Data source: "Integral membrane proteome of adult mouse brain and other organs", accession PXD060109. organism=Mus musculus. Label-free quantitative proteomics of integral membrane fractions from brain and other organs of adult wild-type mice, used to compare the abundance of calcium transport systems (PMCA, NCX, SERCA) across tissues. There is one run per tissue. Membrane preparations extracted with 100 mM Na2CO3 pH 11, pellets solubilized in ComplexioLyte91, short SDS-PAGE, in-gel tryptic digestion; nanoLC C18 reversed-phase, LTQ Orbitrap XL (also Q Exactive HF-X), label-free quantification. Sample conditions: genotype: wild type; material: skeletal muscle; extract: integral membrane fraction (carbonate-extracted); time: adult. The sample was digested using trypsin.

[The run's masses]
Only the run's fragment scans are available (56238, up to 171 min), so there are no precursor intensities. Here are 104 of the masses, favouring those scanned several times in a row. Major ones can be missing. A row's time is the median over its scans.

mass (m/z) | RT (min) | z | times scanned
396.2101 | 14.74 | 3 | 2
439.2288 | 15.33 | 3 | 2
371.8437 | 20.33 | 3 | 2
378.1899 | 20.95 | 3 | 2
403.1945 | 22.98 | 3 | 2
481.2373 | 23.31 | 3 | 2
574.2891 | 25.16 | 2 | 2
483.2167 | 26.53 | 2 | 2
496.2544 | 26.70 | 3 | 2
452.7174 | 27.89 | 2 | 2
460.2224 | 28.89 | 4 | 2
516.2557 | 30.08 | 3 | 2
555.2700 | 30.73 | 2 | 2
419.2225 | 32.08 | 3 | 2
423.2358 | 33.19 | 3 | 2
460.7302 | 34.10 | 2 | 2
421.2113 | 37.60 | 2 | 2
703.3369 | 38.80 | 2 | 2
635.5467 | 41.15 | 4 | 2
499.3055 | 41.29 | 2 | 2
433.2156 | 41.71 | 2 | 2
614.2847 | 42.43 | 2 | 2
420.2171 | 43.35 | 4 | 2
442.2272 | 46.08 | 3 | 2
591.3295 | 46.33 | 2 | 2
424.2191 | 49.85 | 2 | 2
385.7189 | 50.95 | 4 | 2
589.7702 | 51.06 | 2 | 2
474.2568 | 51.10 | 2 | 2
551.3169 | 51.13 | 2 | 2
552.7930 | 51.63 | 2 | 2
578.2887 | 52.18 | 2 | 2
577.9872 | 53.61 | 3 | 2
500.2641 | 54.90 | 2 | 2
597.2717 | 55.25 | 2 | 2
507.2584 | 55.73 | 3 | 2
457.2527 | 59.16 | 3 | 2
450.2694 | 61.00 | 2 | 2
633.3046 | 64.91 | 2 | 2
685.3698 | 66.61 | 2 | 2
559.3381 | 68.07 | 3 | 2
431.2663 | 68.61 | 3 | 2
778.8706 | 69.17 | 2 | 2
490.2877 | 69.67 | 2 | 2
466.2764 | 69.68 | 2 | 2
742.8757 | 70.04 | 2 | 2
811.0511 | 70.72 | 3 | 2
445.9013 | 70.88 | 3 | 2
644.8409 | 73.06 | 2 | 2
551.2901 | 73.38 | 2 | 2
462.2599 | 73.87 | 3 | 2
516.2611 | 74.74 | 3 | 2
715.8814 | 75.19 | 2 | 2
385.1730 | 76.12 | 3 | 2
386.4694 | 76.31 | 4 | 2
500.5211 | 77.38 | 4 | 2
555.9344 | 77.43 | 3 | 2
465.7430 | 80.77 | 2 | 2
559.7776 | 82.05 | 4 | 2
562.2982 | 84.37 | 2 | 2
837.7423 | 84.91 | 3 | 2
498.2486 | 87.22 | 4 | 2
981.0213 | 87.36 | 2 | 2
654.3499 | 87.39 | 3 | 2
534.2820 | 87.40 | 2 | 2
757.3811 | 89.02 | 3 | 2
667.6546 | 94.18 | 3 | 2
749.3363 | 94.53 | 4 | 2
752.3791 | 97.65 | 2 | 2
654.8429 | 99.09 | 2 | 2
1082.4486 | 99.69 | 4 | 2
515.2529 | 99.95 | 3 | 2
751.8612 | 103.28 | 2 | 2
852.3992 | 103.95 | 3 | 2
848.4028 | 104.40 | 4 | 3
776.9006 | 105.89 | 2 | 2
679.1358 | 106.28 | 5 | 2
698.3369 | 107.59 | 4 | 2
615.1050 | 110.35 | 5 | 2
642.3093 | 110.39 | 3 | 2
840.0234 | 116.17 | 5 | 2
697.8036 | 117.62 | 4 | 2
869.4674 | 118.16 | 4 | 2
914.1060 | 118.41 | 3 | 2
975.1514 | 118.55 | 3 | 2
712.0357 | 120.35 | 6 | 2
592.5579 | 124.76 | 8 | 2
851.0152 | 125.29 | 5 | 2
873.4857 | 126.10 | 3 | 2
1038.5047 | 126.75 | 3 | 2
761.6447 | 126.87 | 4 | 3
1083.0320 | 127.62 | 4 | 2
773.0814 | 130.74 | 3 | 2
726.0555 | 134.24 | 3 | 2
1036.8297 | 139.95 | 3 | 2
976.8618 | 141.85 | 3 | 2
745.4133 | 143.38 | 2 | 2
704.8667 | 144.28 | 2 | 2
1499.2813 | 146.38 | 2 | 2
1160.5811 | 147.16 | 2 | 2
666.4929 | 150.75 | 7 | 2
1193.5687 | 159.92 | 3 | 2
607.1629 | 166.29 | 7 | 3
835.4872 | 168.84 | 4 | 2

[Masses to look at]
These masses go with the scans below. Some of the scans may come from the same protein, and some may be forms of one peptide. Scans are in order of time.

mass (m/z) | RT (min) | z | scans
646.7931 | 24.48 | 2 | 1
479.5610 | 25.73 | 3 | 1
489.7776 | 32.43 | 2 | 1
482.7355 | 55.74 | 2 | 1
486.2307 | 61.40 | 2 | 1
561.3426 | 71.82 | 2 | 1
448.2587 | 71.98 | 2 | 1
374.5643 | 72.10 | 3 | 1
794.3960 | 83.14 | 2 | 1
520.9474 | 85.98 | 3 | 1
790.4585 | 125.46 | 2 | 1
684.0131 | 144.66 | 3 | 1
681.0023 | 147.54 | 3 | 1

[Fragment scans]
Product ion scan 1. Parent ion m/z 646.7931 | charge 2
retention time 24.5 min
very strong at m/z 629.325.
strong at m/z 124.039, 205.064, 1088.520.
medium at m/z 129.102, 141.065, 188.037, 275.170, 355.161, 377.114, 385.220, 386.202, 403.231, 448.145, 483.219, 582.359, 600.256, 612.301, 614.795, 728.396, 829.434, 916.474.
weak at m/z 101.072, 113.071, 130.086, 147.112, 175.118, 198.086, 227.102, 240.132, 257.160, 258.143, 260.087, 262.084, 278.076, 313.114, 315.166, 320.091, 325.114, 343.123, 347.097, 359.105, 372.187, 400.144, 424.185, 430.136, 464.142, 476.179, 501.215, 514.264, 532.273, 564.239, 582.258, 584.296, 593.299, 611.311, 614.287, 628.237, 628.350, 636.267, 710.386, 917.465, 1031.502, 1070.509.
Matched peaks: 101.072 -> imm. Q, 129.102 -> y1-H2O, 130.086 -> y1-NH3, 141.065 -> b2-CH4SO, 147.112 -> y1, 198.086 -> b3-CH4SO, 205.064 -> b2, 227.102 -> internal-PE, 257.160 -> y2-H2O, 258.143 -> y2-NH3, 260.087 -> internal-GDS, 262.084 -> b3, 275.170 -> y2, 313.114 -> b4-CH4SO, 320.091 -> internal-M(+15.99)GD, 355.161 -> internal-PEQ, 359.105 -> b4-H2O, 377.114 -> b4, 385.220 -> y3-H2O, 386.202 -> y3-NH3, 400.144 -> b5-CH4SO, 403.231 -> y3, 464.142 -> b5, 483.219 -> internal-PEQQ, 514.264 -> y4-H2O, 532.273 -> y4, 611.311 -> y5-H2O, 612.301 -> y5-NH3, 614.795 -> p-CH4SO 2+, 629.325 -> y5, 710.386 -> y6-H2O, 728.396 -> y6, 829.434 -> y7, 916.474 -> y8, 1031.502 -> y9, 1070.509 -> y10-H2O, 1088.520 -> y10
Ranking: {"GM(+15.99)GDSTVPEQQK": "confident, 99%"}
From: Carnitine O-acetyltransferase (Crat, P47934)

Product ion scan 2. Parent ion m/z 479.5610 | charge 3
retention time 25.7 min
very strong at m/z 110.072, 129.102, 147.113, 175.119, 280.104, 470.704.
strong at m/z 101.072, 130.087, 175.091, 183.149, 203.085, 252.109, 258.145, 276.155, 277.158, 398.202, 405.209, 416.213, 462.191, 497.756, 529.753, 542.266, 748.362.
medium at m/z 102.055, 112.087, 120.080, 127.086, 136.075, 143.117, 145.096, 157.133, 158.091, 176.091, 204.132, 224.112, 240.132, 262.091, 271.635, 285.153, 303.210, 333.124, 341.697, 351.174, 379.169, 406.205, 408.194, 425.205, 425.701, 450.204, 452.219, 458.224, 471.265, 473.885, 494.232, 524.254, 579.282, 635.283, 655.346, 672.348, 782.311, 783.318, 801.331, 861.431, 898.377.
Matched peaks: 101.072 -> imm. Q, 110.072 -> imm. H, 129.102 -> y1-H2O, 130.087 -> y1-NH3, 147.113 -> y1, 252.109 -> a2, 262.091 -> b2-H2O, 271.635 -> y6 2+, 280.104 -> b2, 351.174 -> a3, 379.169 -> b3, 405.209 -> y5, 450.204 -> b4, 458.224 -> p-CH4SO 3+, 473.885 -> p-NH3 3+, 494.232 -> y10 2+, 524.254 -> y6-H2O, 529.753 -> y11 2+, 542.266 -> y6, 579.282 -> y12 2+, 635.283 -> b6, 655.346 -> y7, 782.311 -> b7
Ranking: {"(+27.99)-NHVAGQM(+15.99)LHGGGSK": "probable, 85%", "another sequence or form": "unlikely, 15%"}
From: Carnitine O-acetyltransferase (Crat, P47934)

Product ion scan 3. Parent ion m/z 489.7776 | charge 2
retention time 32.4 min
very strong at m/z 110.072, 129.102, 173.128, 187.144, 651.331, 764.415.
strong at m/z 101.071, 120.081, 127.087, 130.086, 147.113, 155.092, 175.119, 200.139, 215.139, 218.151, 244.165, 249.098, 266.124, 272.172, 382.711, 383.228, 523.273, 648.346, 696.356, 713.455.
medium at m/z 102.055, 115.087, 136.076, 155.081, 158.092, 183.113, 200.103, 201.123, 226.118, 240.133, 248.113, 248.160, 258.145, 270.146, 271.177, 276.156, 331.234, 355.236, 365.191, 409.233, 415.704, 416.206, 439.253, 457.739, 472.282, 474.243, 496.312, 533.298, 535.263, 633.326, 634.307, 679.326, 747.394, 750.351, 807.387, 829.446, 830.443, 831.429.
Matched peaks: 101.071 -> imm. Q, 110.072 -> imm. H, 158.092 -> y1-NH3, 175.119 -> y1, 187.144 -> a2, 215.139 -> b2, 272.172 -> y2, 355.236 -> internal-LLQ, 382.711 -> y6 2+, 409.233 -> y3, 439.253 -> y7 2+, 523.273 -> y4, 634.307 -> y5-NH3, 651.331 -> y5, 747.394 -> y6-NH3, 764.415 -> y6
Ranking: {"TLLQNHPR": "confident, 99%"}
From: Carnitine O-acetyltransferase (Crat, P47934)
Probable second peptide in the scan: HQPTAIIAK, charge 2, m/z 489.79; its peaks: 147.113 -> y1, 218.151 -> y2, 266.124 -> b2, 331.234 -> y3, 535.263 -> b5, 648.346 -> b6, 713.455 -> y7

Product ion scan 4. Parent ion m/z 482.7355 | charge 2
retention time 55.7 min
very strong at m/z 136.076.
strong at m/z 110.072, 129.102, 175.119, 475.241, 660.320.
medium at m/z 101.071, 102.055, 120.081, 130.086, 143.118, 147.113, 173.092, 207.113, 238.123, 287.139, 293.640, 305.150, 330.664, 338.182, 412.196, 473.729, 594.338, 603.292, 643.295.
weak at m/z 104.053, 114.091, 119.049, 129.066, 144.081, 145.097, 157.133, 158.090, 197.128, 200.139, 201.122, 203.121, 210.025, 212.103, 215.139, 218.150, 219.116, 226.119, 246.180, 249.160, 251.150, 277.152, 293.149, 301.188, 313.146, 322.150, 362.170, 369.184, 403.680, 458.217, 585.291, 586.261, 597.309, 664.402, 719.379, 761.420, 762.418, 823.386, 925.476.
Matched peaks: 101.071 -> imm. Q, 110.072 -> imm. H, 114.091 -> a1, 136.076 -> imm. Y, 158.090 -> y1-NH3, 175.119 -> y1, 277.152 -> a2, 287.139 -> b2-H2O, 293.640 -> y4-NH3 2+, 305.150 -> b2, 322.150 -> y5-NH3 2+, 330.664 -> y5 2+, 338.182 -> y2, 362.170 -> b3, 403.680 -> y6-NH3 2+, 412.196 -> y6 2+, 458.217 -> y3-NH3, 473.729 -> p-H2O 2+, 475.241 -> y3, 585.291 -> y4-H2O, 643.295 -> y5-NH3, 660.320 -> y5, 823.386 -> y6
Ranking: {"(+27.99)-LYGQHYR": "probable, 85%", "another sequence or form": "unlikely, 15%"}
From: Ectonucleoside triphosphate diphosphohydrolase 2 (Entpd2, O55026)

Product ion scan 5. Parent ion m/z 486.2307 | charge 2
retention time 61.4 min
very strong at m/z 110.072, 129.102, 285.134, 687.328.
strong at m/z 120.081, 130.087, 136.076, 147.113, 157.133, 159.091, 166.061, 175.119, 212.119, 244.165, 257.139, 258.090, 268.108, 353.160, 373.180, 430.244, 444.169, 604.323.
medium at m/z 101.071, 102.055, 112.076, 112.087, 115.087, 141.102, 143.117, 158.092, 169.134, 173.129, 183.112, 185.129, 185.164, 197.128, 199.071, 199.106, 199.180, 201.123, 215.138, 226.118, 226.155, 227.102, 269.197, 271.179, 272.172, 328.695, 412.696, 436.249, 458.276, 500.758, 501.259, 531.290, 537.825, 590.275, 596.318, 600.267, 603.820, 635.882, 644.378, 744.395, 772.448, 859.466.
Matched peaks: 110.072 -> imm. H, 120.081 -> imm. F, 129.102 -> y1-H2O, 130.087 -> y1-NH3, 147.113 -> y1, 159.091 -> imm. W, 226.155 -> y2-H2O, 244.165 -> y2, 257.139 -> a2, 285.134 -> b2, 412.696 -> y6 2+, 430.244 -> y3, 444.169 -> internal-PC(+57.02)W, 590.275 -> y4, 687.328 -> y5
Ranking: {"FHPC(+57.02)WPK": "confident, 99%"}
From: Ectonucleoside triphosphate diphosphohydrolase 2 (Entpd2, O55026)

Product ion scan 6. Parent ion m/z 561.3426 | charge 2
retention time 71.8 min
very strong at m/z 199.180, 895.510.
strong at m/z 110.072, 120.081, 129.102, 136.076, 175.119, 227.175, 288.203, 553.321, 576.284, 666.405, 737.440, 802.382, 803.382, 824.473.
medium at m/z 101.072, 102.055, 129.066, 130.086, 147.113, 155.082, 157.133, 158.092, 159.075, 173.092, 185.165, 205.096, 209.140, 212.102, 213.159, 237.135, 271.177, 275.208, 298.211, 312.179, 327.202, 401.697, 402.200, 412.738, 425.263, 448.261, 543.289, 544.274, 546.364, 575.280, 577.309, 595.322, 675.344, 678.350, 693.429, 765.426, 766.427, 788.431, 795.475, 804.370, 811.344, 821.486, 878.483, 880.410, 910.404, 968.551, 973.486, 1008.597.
Matched peaks: 101.072 -> imm. Q, 110.072 -> imm. H, 158.092 -> y1-NH3, 159.075 -> internal-AS, 175.119 -> y1, 199.180 -> a2, 227.175 -> b2, 298.211 -> b3, 312.179 -> y2, 412.738 -> y7 2+, 425.263 -> y3, 448.261 -> y8 2+, 553.321 -> y4, 666.405 -> y5, 737.440 -> y6, 824.473 -> y7, 878.483 -> y8-NH3, 895.510 -> y8, 1008.597 -> y9
Ranking: {"LLASALQIHR": "confident, 99%"}
From: Ectonucleoside triphosphate diphosphohydrolase 2 (Entpd2, O55026)
Probable second peptide in the scan: AGAESDGQFQFTGIKK, charge 3, m/z 561.95; its peaks: 129.066 -> b2, 147.113 -> y1, 275.208 -> y2, 546.364 -> y5, 693.429 -> y6, 821.486 -> y7, 968.551 -> y8

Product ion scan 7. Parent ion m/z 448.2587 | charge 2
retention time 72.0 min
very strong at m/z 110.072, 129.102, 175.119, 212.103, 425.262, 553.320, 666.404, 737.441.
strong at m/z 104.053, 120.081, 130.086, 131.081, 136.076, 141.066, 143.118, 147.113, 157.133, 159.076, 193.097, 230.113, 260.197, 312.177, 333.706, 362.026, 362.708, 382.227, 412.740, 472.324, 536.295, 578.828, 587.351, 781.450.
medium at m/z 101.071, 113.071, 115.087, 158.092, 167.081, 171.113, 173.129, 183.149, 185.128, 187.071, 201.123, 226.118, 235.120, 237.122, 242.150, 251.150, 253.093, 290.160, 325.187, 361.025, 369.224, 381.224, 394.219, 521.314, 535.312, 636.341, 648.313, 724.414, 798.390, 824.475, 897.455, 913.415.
Compared with scan 6, the neutral mass is about 226.17 Da lighter. Recurring here: that scan's y1, y2, y3, y4, y5, y6, y7 and y7 2+.
Matched peaks: 101.071 -> imm. Q, 110.072 -> imm. H, 131.081 -> a2, 141.066 -> b2-H2O, 157.133 -> internal-AL-CO, 158.092 -> y1-NH3, 159.076 -> b2, 175.119 -> y1, 185.128 -> internal-AL, 212.103 -> b3-H2O, 230.113 -> b3, 242.150 -> internal-LQ, 251.150 -> internal-IH, 312.177 -> y2, 325.187 -> b4-H2O, 333.706 -> y5 2+, 369.224 -> y6 2+, 412.740 -> y7 2+, 425.262 -> y3, 535.312 -> y4-H2O, 536.295 -> y4-NH3, 553.320 -> y4, 666.404 -> y5, 737.441 -> y6, 824.475 -> y7
Ranking: {"ASALQIHR": "confident, 99%"}
From: Ectonucleoside triphosphate diphosphohydrolase 2 (Entpd2, O55026)

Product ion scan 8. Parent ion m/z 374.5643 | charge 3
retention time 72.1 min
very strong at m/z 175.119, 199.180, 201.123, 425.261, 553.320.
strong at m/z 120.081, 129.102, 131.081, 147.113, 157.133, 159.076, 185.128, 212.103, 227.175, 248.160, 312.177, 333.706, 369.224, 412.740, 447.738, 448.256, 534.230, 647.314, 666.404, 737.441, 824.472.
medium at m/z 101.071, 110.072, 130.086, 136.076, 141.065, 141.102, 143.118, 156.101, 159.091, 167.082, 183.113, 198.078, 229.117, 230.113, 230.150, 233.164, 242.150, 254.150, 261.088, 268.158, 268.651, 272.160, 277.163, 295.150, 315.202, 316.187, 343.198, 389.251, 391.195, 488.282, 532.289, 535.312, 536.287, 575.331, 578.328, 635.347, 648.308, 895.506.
The same neutral mass as scan 6, at another charge and at about the same time. Recurring here: scan 6's y3, y4, y5, y6, y7, y7 2+, y8 and y8 2+.
Matched peaks: 101.071 -> imm. Q, 110.072 -> imm. H, 131.081 -> internal-AS-CO, 141.065 -> internal-AS-H2O, 157.133 -> internal-LA-CO, 159.076 -> internal-AS, 175.119 -> y1, 185.128 -> internal-LA, 199.180 -> a2, 212.103 -> internal-ASA-H2O, 227.175 -> b2, 230.113 -> internal-ASA, 242.150 -> internal-LQ, 254.150 -> internal-LAS-H2O, 268.651 -> y4-NH3 2+, 272.160 -> internal-LAS, 277.163 -> y4 2+, 295.150 -> y2-NH3, 312.177 -> y2, 333.706 -> y5 2+, 343.198 -> internal-LASA, 369.224 -> y6 2+, 412.740 -> y7 2+, 425.261 -> y3, 448.256 -> y8 2+, 535.312 -> y4-H2O, 553.320 -> y4, 666.404 -> y5, 737.441 -> y6, 824.472 -> y7, 895.506 -> y8
Ranking: {"LLASALQIHR": "confident, 99%"}
From: Ectonucleoside triphosphate diphosphohydrolase 2 (Entpd2, O55026)

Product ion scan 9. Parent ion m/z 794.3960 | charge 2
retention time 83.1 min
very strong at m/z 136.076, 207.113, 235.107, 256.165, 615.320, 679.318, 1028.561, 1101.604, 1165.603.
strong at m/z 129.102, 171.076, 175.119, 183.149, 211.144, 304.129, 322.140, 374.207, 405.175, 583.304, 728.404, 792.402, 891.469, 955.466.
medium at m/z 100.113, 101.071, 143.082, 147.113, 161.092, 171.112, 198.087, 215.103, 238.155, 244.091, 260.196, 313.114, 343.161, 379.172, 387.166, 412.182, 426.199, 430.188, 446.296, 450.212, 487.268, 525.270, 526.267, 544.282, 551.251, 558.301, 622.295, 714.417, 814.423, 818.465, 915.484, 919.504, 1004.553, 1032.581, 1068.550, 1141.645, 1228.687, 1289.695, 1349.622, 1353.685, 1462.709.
Matched peaks: 136.076 -> imm. Y, 171.112 -> internal-LG, 175.119 -> y1, 183.149 -> internal-PL-CO, 207.113 -> a2, 211.144 -> internal-PL, 235.107 -> b2, 304.129 -> b3-H2O, 322.140 -> b3, 374.207 -> internal-PLY, 379.172 -> y3, 405.175 -> b4-H2O, 450.212 -> y4, 526.267 -> y10-NH3 2+, 558.301 -> y6-CH4SO, 583.304 -> y11 2+, 615.320 -> y7-CH4SO, 622.295 -> y6, 679.318 -> y7, 728.404 -> y8-CH4SO, 792.402 -> y8, 891.469 -> b8-H2O, 955.466 -> y9, 1004.553 -> y10-CH4SO, 1068.550 -> y10, 1101.604 -> y11-CH4SO, 1165.603 -> y11, 1353.685 -> y13
Ranking: {"YASTPLYLGATAGM(+15.99)R": "confident, 99%"}
From: Ectonucleoside triphosphate diphosphohydrolase 2 (Entpd2, O55026)

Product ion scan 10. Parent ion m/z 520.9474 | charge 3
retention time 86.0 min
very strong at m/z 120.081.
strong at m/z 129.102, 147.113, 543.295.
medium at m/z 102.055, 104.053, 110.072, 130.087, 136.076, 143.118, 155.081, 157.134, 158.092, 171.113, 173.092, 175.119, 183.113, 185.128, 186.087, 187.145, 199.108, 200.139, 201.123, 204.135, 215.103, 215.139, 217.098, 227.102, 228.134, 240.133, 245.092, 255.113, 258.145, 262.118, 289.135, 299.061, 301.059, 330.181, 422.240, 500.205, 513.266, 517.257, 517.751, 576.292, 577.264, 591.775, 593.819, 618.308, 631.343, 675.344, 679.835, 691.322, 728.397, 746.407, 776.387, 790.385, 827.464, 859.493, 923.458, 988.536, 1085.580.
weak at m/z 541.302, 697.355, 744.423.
Matched peaks: 102.055 -> imm. E, 120.081 -> imm. F, 129.102 -> y1-H2O, 130.087 -> y1-NH3, 147.113 -> y1, 171.113 -> internal-TP-CO, 187.145 -> internal-IT-CO, 199.108 -> internal-TP, 200.139 -> internal-NI-CO, 215.139 -> internal-IT, 227.102 -> internal-PE, 228.134 -> internal-NI, 245.092 -> b2-NH3, 258.145 -> y2-H2O, 262.118 -> b2, 543.295 -> y9 2+, 593.819 -> y10 2+, 618.308 -> y5, 697.355 -> internal-PEIKND, 728.397 -> y6-H2O, 746.407 -> y6, 859.493 -> y7, 988.536 -> y8, 1085.580 -> y9
Ranking: {"FNITPEIKNDIEK": "confident, 99%"}
From: Carnitine O-acetyltransferase (Crat, P47934)

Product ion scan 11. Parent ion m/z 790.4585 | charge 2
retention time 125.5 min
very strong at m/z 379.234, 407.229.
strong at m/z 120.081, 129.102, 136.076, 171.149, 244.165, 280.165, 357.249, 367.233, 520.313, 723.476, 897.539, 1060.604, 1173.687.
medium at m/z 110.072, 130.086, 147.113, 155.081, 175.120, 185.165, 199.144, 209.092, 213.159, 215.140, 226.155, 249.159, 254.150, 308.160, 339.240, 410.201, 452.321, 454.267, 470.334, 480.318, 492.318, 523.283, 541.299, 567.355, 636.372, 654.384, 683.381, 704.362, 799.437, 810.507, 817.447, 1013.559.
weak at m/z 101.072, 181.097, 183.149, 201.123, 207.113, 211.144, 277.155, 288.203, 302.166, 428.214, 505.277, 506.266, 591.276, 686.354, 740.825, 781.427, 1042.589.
Matched peaks: 101.072 -> imm. Q, 129.102 -> y1-H2O, 130.086 -> y1-NH3, 136.076 -> imm. Y, 147.113 -> y1, 155.081 -> internal-PG, 171.149 -> internal-VV-CO, 181.097 -> a2, 183.149 -> internal-LP-CO, 185.165 -> internal-VI-CO, 199.144 -> internal-VV, 209.092 -> b2, 211.144 -> internal-LP, 213.159 -> internal-VI, 226.155 -> y2-H2O, 244.165 -> y2, 249.159 -> internal-IY-CO, 254.150 -> internal-PGV, 277.155 -> internal-IY, 280.165 -> a3, 308.160 -> b3, 339.240 -> y3-H2O, 357.249 -> y3, 367.233 -> internal-PGVI, 379.234 -> a4, 407.229 -> b4, 452.321 -> y4-H2O, 470.334 -> y4, 480.318 -> internal-PGVIL, 492.318 -> a5, 520.313 -> b5, 683.381 -> b6, 723.476 -> y7, 810.507 -> y8, 897.539 -> y9, 1042.589 -> y10-H2O, 1060.604 -> y10, 1173.687 -> y11
Ranking: {"(-17.03)-QPVVIYSSPGVILPK": "confident, 99%"}
From: Carnitine O-acetyltransferase (Crat, P47934)

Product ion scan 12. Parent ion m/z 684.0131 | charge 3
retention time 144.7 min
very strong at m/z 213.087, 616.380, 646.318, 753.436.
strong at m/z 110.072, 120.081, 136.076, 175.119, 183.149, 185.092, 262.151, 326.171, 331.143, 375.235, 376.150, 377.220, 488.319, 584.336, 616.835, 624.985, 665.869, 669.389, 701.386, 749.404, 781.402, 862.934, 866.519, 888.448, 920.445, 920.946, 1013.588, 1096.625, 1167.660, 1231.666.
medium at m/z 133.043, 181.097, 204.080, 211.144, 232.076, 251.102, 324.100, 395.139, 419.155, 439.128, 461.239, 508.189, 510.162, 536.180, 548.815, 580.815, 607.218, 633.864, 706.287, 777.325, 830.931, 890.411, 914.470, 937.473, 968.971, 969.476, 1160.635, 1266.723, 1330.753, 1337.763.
Matched peaks: 110.072 -> imm. H, 120.081 -> imm. F, 133.043 -> imm. C(cam), 136.076 -> imm. Y, 175.119 -> y1, 183.149 -> a2, 185.092 -> internal-PD-CO, 204.080 -> internal-C(+57.02)A-CO, 211.144 -> b2, 213.087 -> internal-PD, 232.076 -> internal-C(+57.02)A, 262.151 -> y2, 324.100 -> internal-YC(+57.02), 326.171 -> b3, 331.143 -> internal-C(+57.02)AV, 375.235 -> y3, 376.150 -> internal-PDY, 377.220 -> y6 2+, 395.139 -> internal-YC(+57.02)A, 439.128 -> internal-DYC(+57.02), 488.319 -> y4, 510.162 -> internal-DYC(+57.02)A, 536.180 -> internal-PDYC(+57.02), 548.815 -> y9-CH4SO 2+, 580.815 -> y9 2+, 607.218 -> internal-PDYC(+57.02)A, 616.380 -> y5, 646.318 -> y16 3+, 665.869 -> y11 2+, 669.389 -> y12-CH4SO 2+, 701.386 -> y12 2+, 706.287 -> internal-PDYC(+57.02)AV, 749.404 -> y13-CH4SO 2+, 753.436 -> y6, 781.402 -> y13 2+, 830.931 -> y14-CH4SO 2+, 862.934 -> y14 2+, 866.519 -> y7, 888.448 -> y15-CH4SO 2+, 890.411 -> b8, 920.445 -> y15 2+, 920.946 -> y15 2+ iso1, 968.971 -> y16 2+, 969.476 -> y16 2+ iso1, 1013.588 -> y8, 1096.625 -> y9-CH4SO, 1167.660 -> y10-CH4SO, 1231.666 -> y10, 1266.723 -> y11-CH4SO, 1337.763 -> y12-CH4SO
Ranking: {"LPDYC(+57.02)AVAM(+15.99)FIHQLLSR": "confident, 99%"}
From: Ectonucleoside triphosphate diphosphohydrolase 2 (Entpd2, O55026)

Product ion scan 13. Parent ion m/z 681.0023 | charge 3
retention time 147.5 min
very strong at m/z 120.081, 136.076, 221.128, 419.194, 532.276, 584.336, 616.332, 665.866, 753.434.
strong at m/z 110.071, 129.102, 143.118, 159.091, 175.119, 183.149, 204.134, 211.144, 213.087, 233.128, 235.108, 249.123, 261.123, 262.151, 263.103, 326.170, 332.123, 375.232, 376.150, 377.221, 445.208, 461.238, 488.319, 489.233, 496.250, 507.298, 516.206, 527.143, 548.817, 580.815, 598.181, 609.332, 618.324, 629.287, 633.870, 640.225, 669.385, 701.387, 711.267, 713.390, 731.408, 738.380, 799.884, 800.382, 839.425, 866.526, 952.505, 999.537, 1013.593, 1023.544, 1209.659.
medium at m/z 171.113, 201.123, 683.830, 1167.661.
Compared with scan 12, this peptide measures about 9.03 Da lighter. Recurring here: scan 12's y4, y6, y6 2+, y7, y8, y9 2+, y11 2+ and y12 2+.
Matched peaks: 110.071 -> imm. H, 120.081 -> imm. F, 136.076 -> imm. Y, 143.118 -> internal-AV-CO, 171.113 -> internal-AV, 175.119 -> y1, 183.149 -> a2, 201.123 -> internal-LS, 211.144 -> b2, 213.087 -> internal-PD, 262.151 -> y2, 326.170 -> b3, 375.232 -> y3, 376.150 -> internal-PDY, 377.221 -> y6 2+, 461.238 -> a4, 488.319 -> y4, 489.233 -> b4, 507.298 -> y8 2+, 527.143 -> internal-PDYC(+47.98), 548.817 -> y9-CH4SO 2+, 580.815 -> y9 2+, 584.336 -> y10-CH4SO 2+, 598.181 -> internal-PDYC(+47.98)A, 616.332 -> y10 2+, 633.870 -> y11-CH4SO 2+, 640.225 -> b5, 665.866 -> y11 2+, 669.385 -> y12-CH4SO 2+, 701.387 -> y12 2+, 711.267 -> b6, 753.434 -> y6, 866.526 -> y7, 1013.593 -> y8, 1167.661 -> y10-CH4SO
Ranking: {"LPDYC(+47.98)AVAM(+15.99)FIHQLLSR": "probable, 90%"}
From: Ectonucleoside triphosphate diphosphohydrolase 2 (Entpd2, O55026)

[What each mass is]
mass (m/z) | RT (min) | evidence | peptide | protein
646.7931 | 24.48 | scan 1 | GM(+15.99)GDSTVPEQQK | Crat
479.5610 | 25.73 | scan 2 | (+27.99)-NHVAGQM(+15.99)LHGGGSK | Crat
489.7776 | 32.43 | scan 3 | TLLQNHPR | Crat
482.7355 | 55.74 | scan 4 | (+27.99)-LYGQHYR | Entpd2
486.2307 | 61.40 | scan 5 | FHPC(+57.02)WPK | Entpd2
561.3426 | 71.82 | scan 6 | LLASALQIHR | Entpd2
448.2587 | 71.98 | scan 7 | ASALQIHR | Entpd2
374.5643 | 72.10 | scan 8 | LLASALQIHR | Entpd2
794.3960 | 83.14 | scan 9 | YASTPLYLGATAGM(+15.99)R | Entpd2
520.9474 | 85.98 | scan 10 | FNITPEIKNDIEK | Crat
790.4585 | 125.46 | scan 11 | (-17.03)-QPVVIYSSPGVILPK | Crat
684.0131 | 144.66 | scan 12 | LPDYC(+57.02)AVAM(+15.99)FIHQLLSR | Entpd2
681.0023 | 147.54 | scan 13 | LPDYC(+47.98)AVAM(+15.99)FIHQLLSR | Entpd2

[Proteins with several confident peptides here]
- Scans 1, 2, 3, 10 and 11: 5 peptides of Carnitine O-acetyltransferase (Crat, P47934). These scans cover residues 112-126, 302-315, 383-395, 481-492 and 616-623 of its 626 residues.
- Scans 4, 5, 6, 7, 8, 9, 12 and 13: 6 peptides of Ectonucleoside triphosphate diphosphohydrolase 2 (Entpd2, O55026). These scans cover residues 112-126, 228-234, 252-268 and 395-411 of its 495 residues.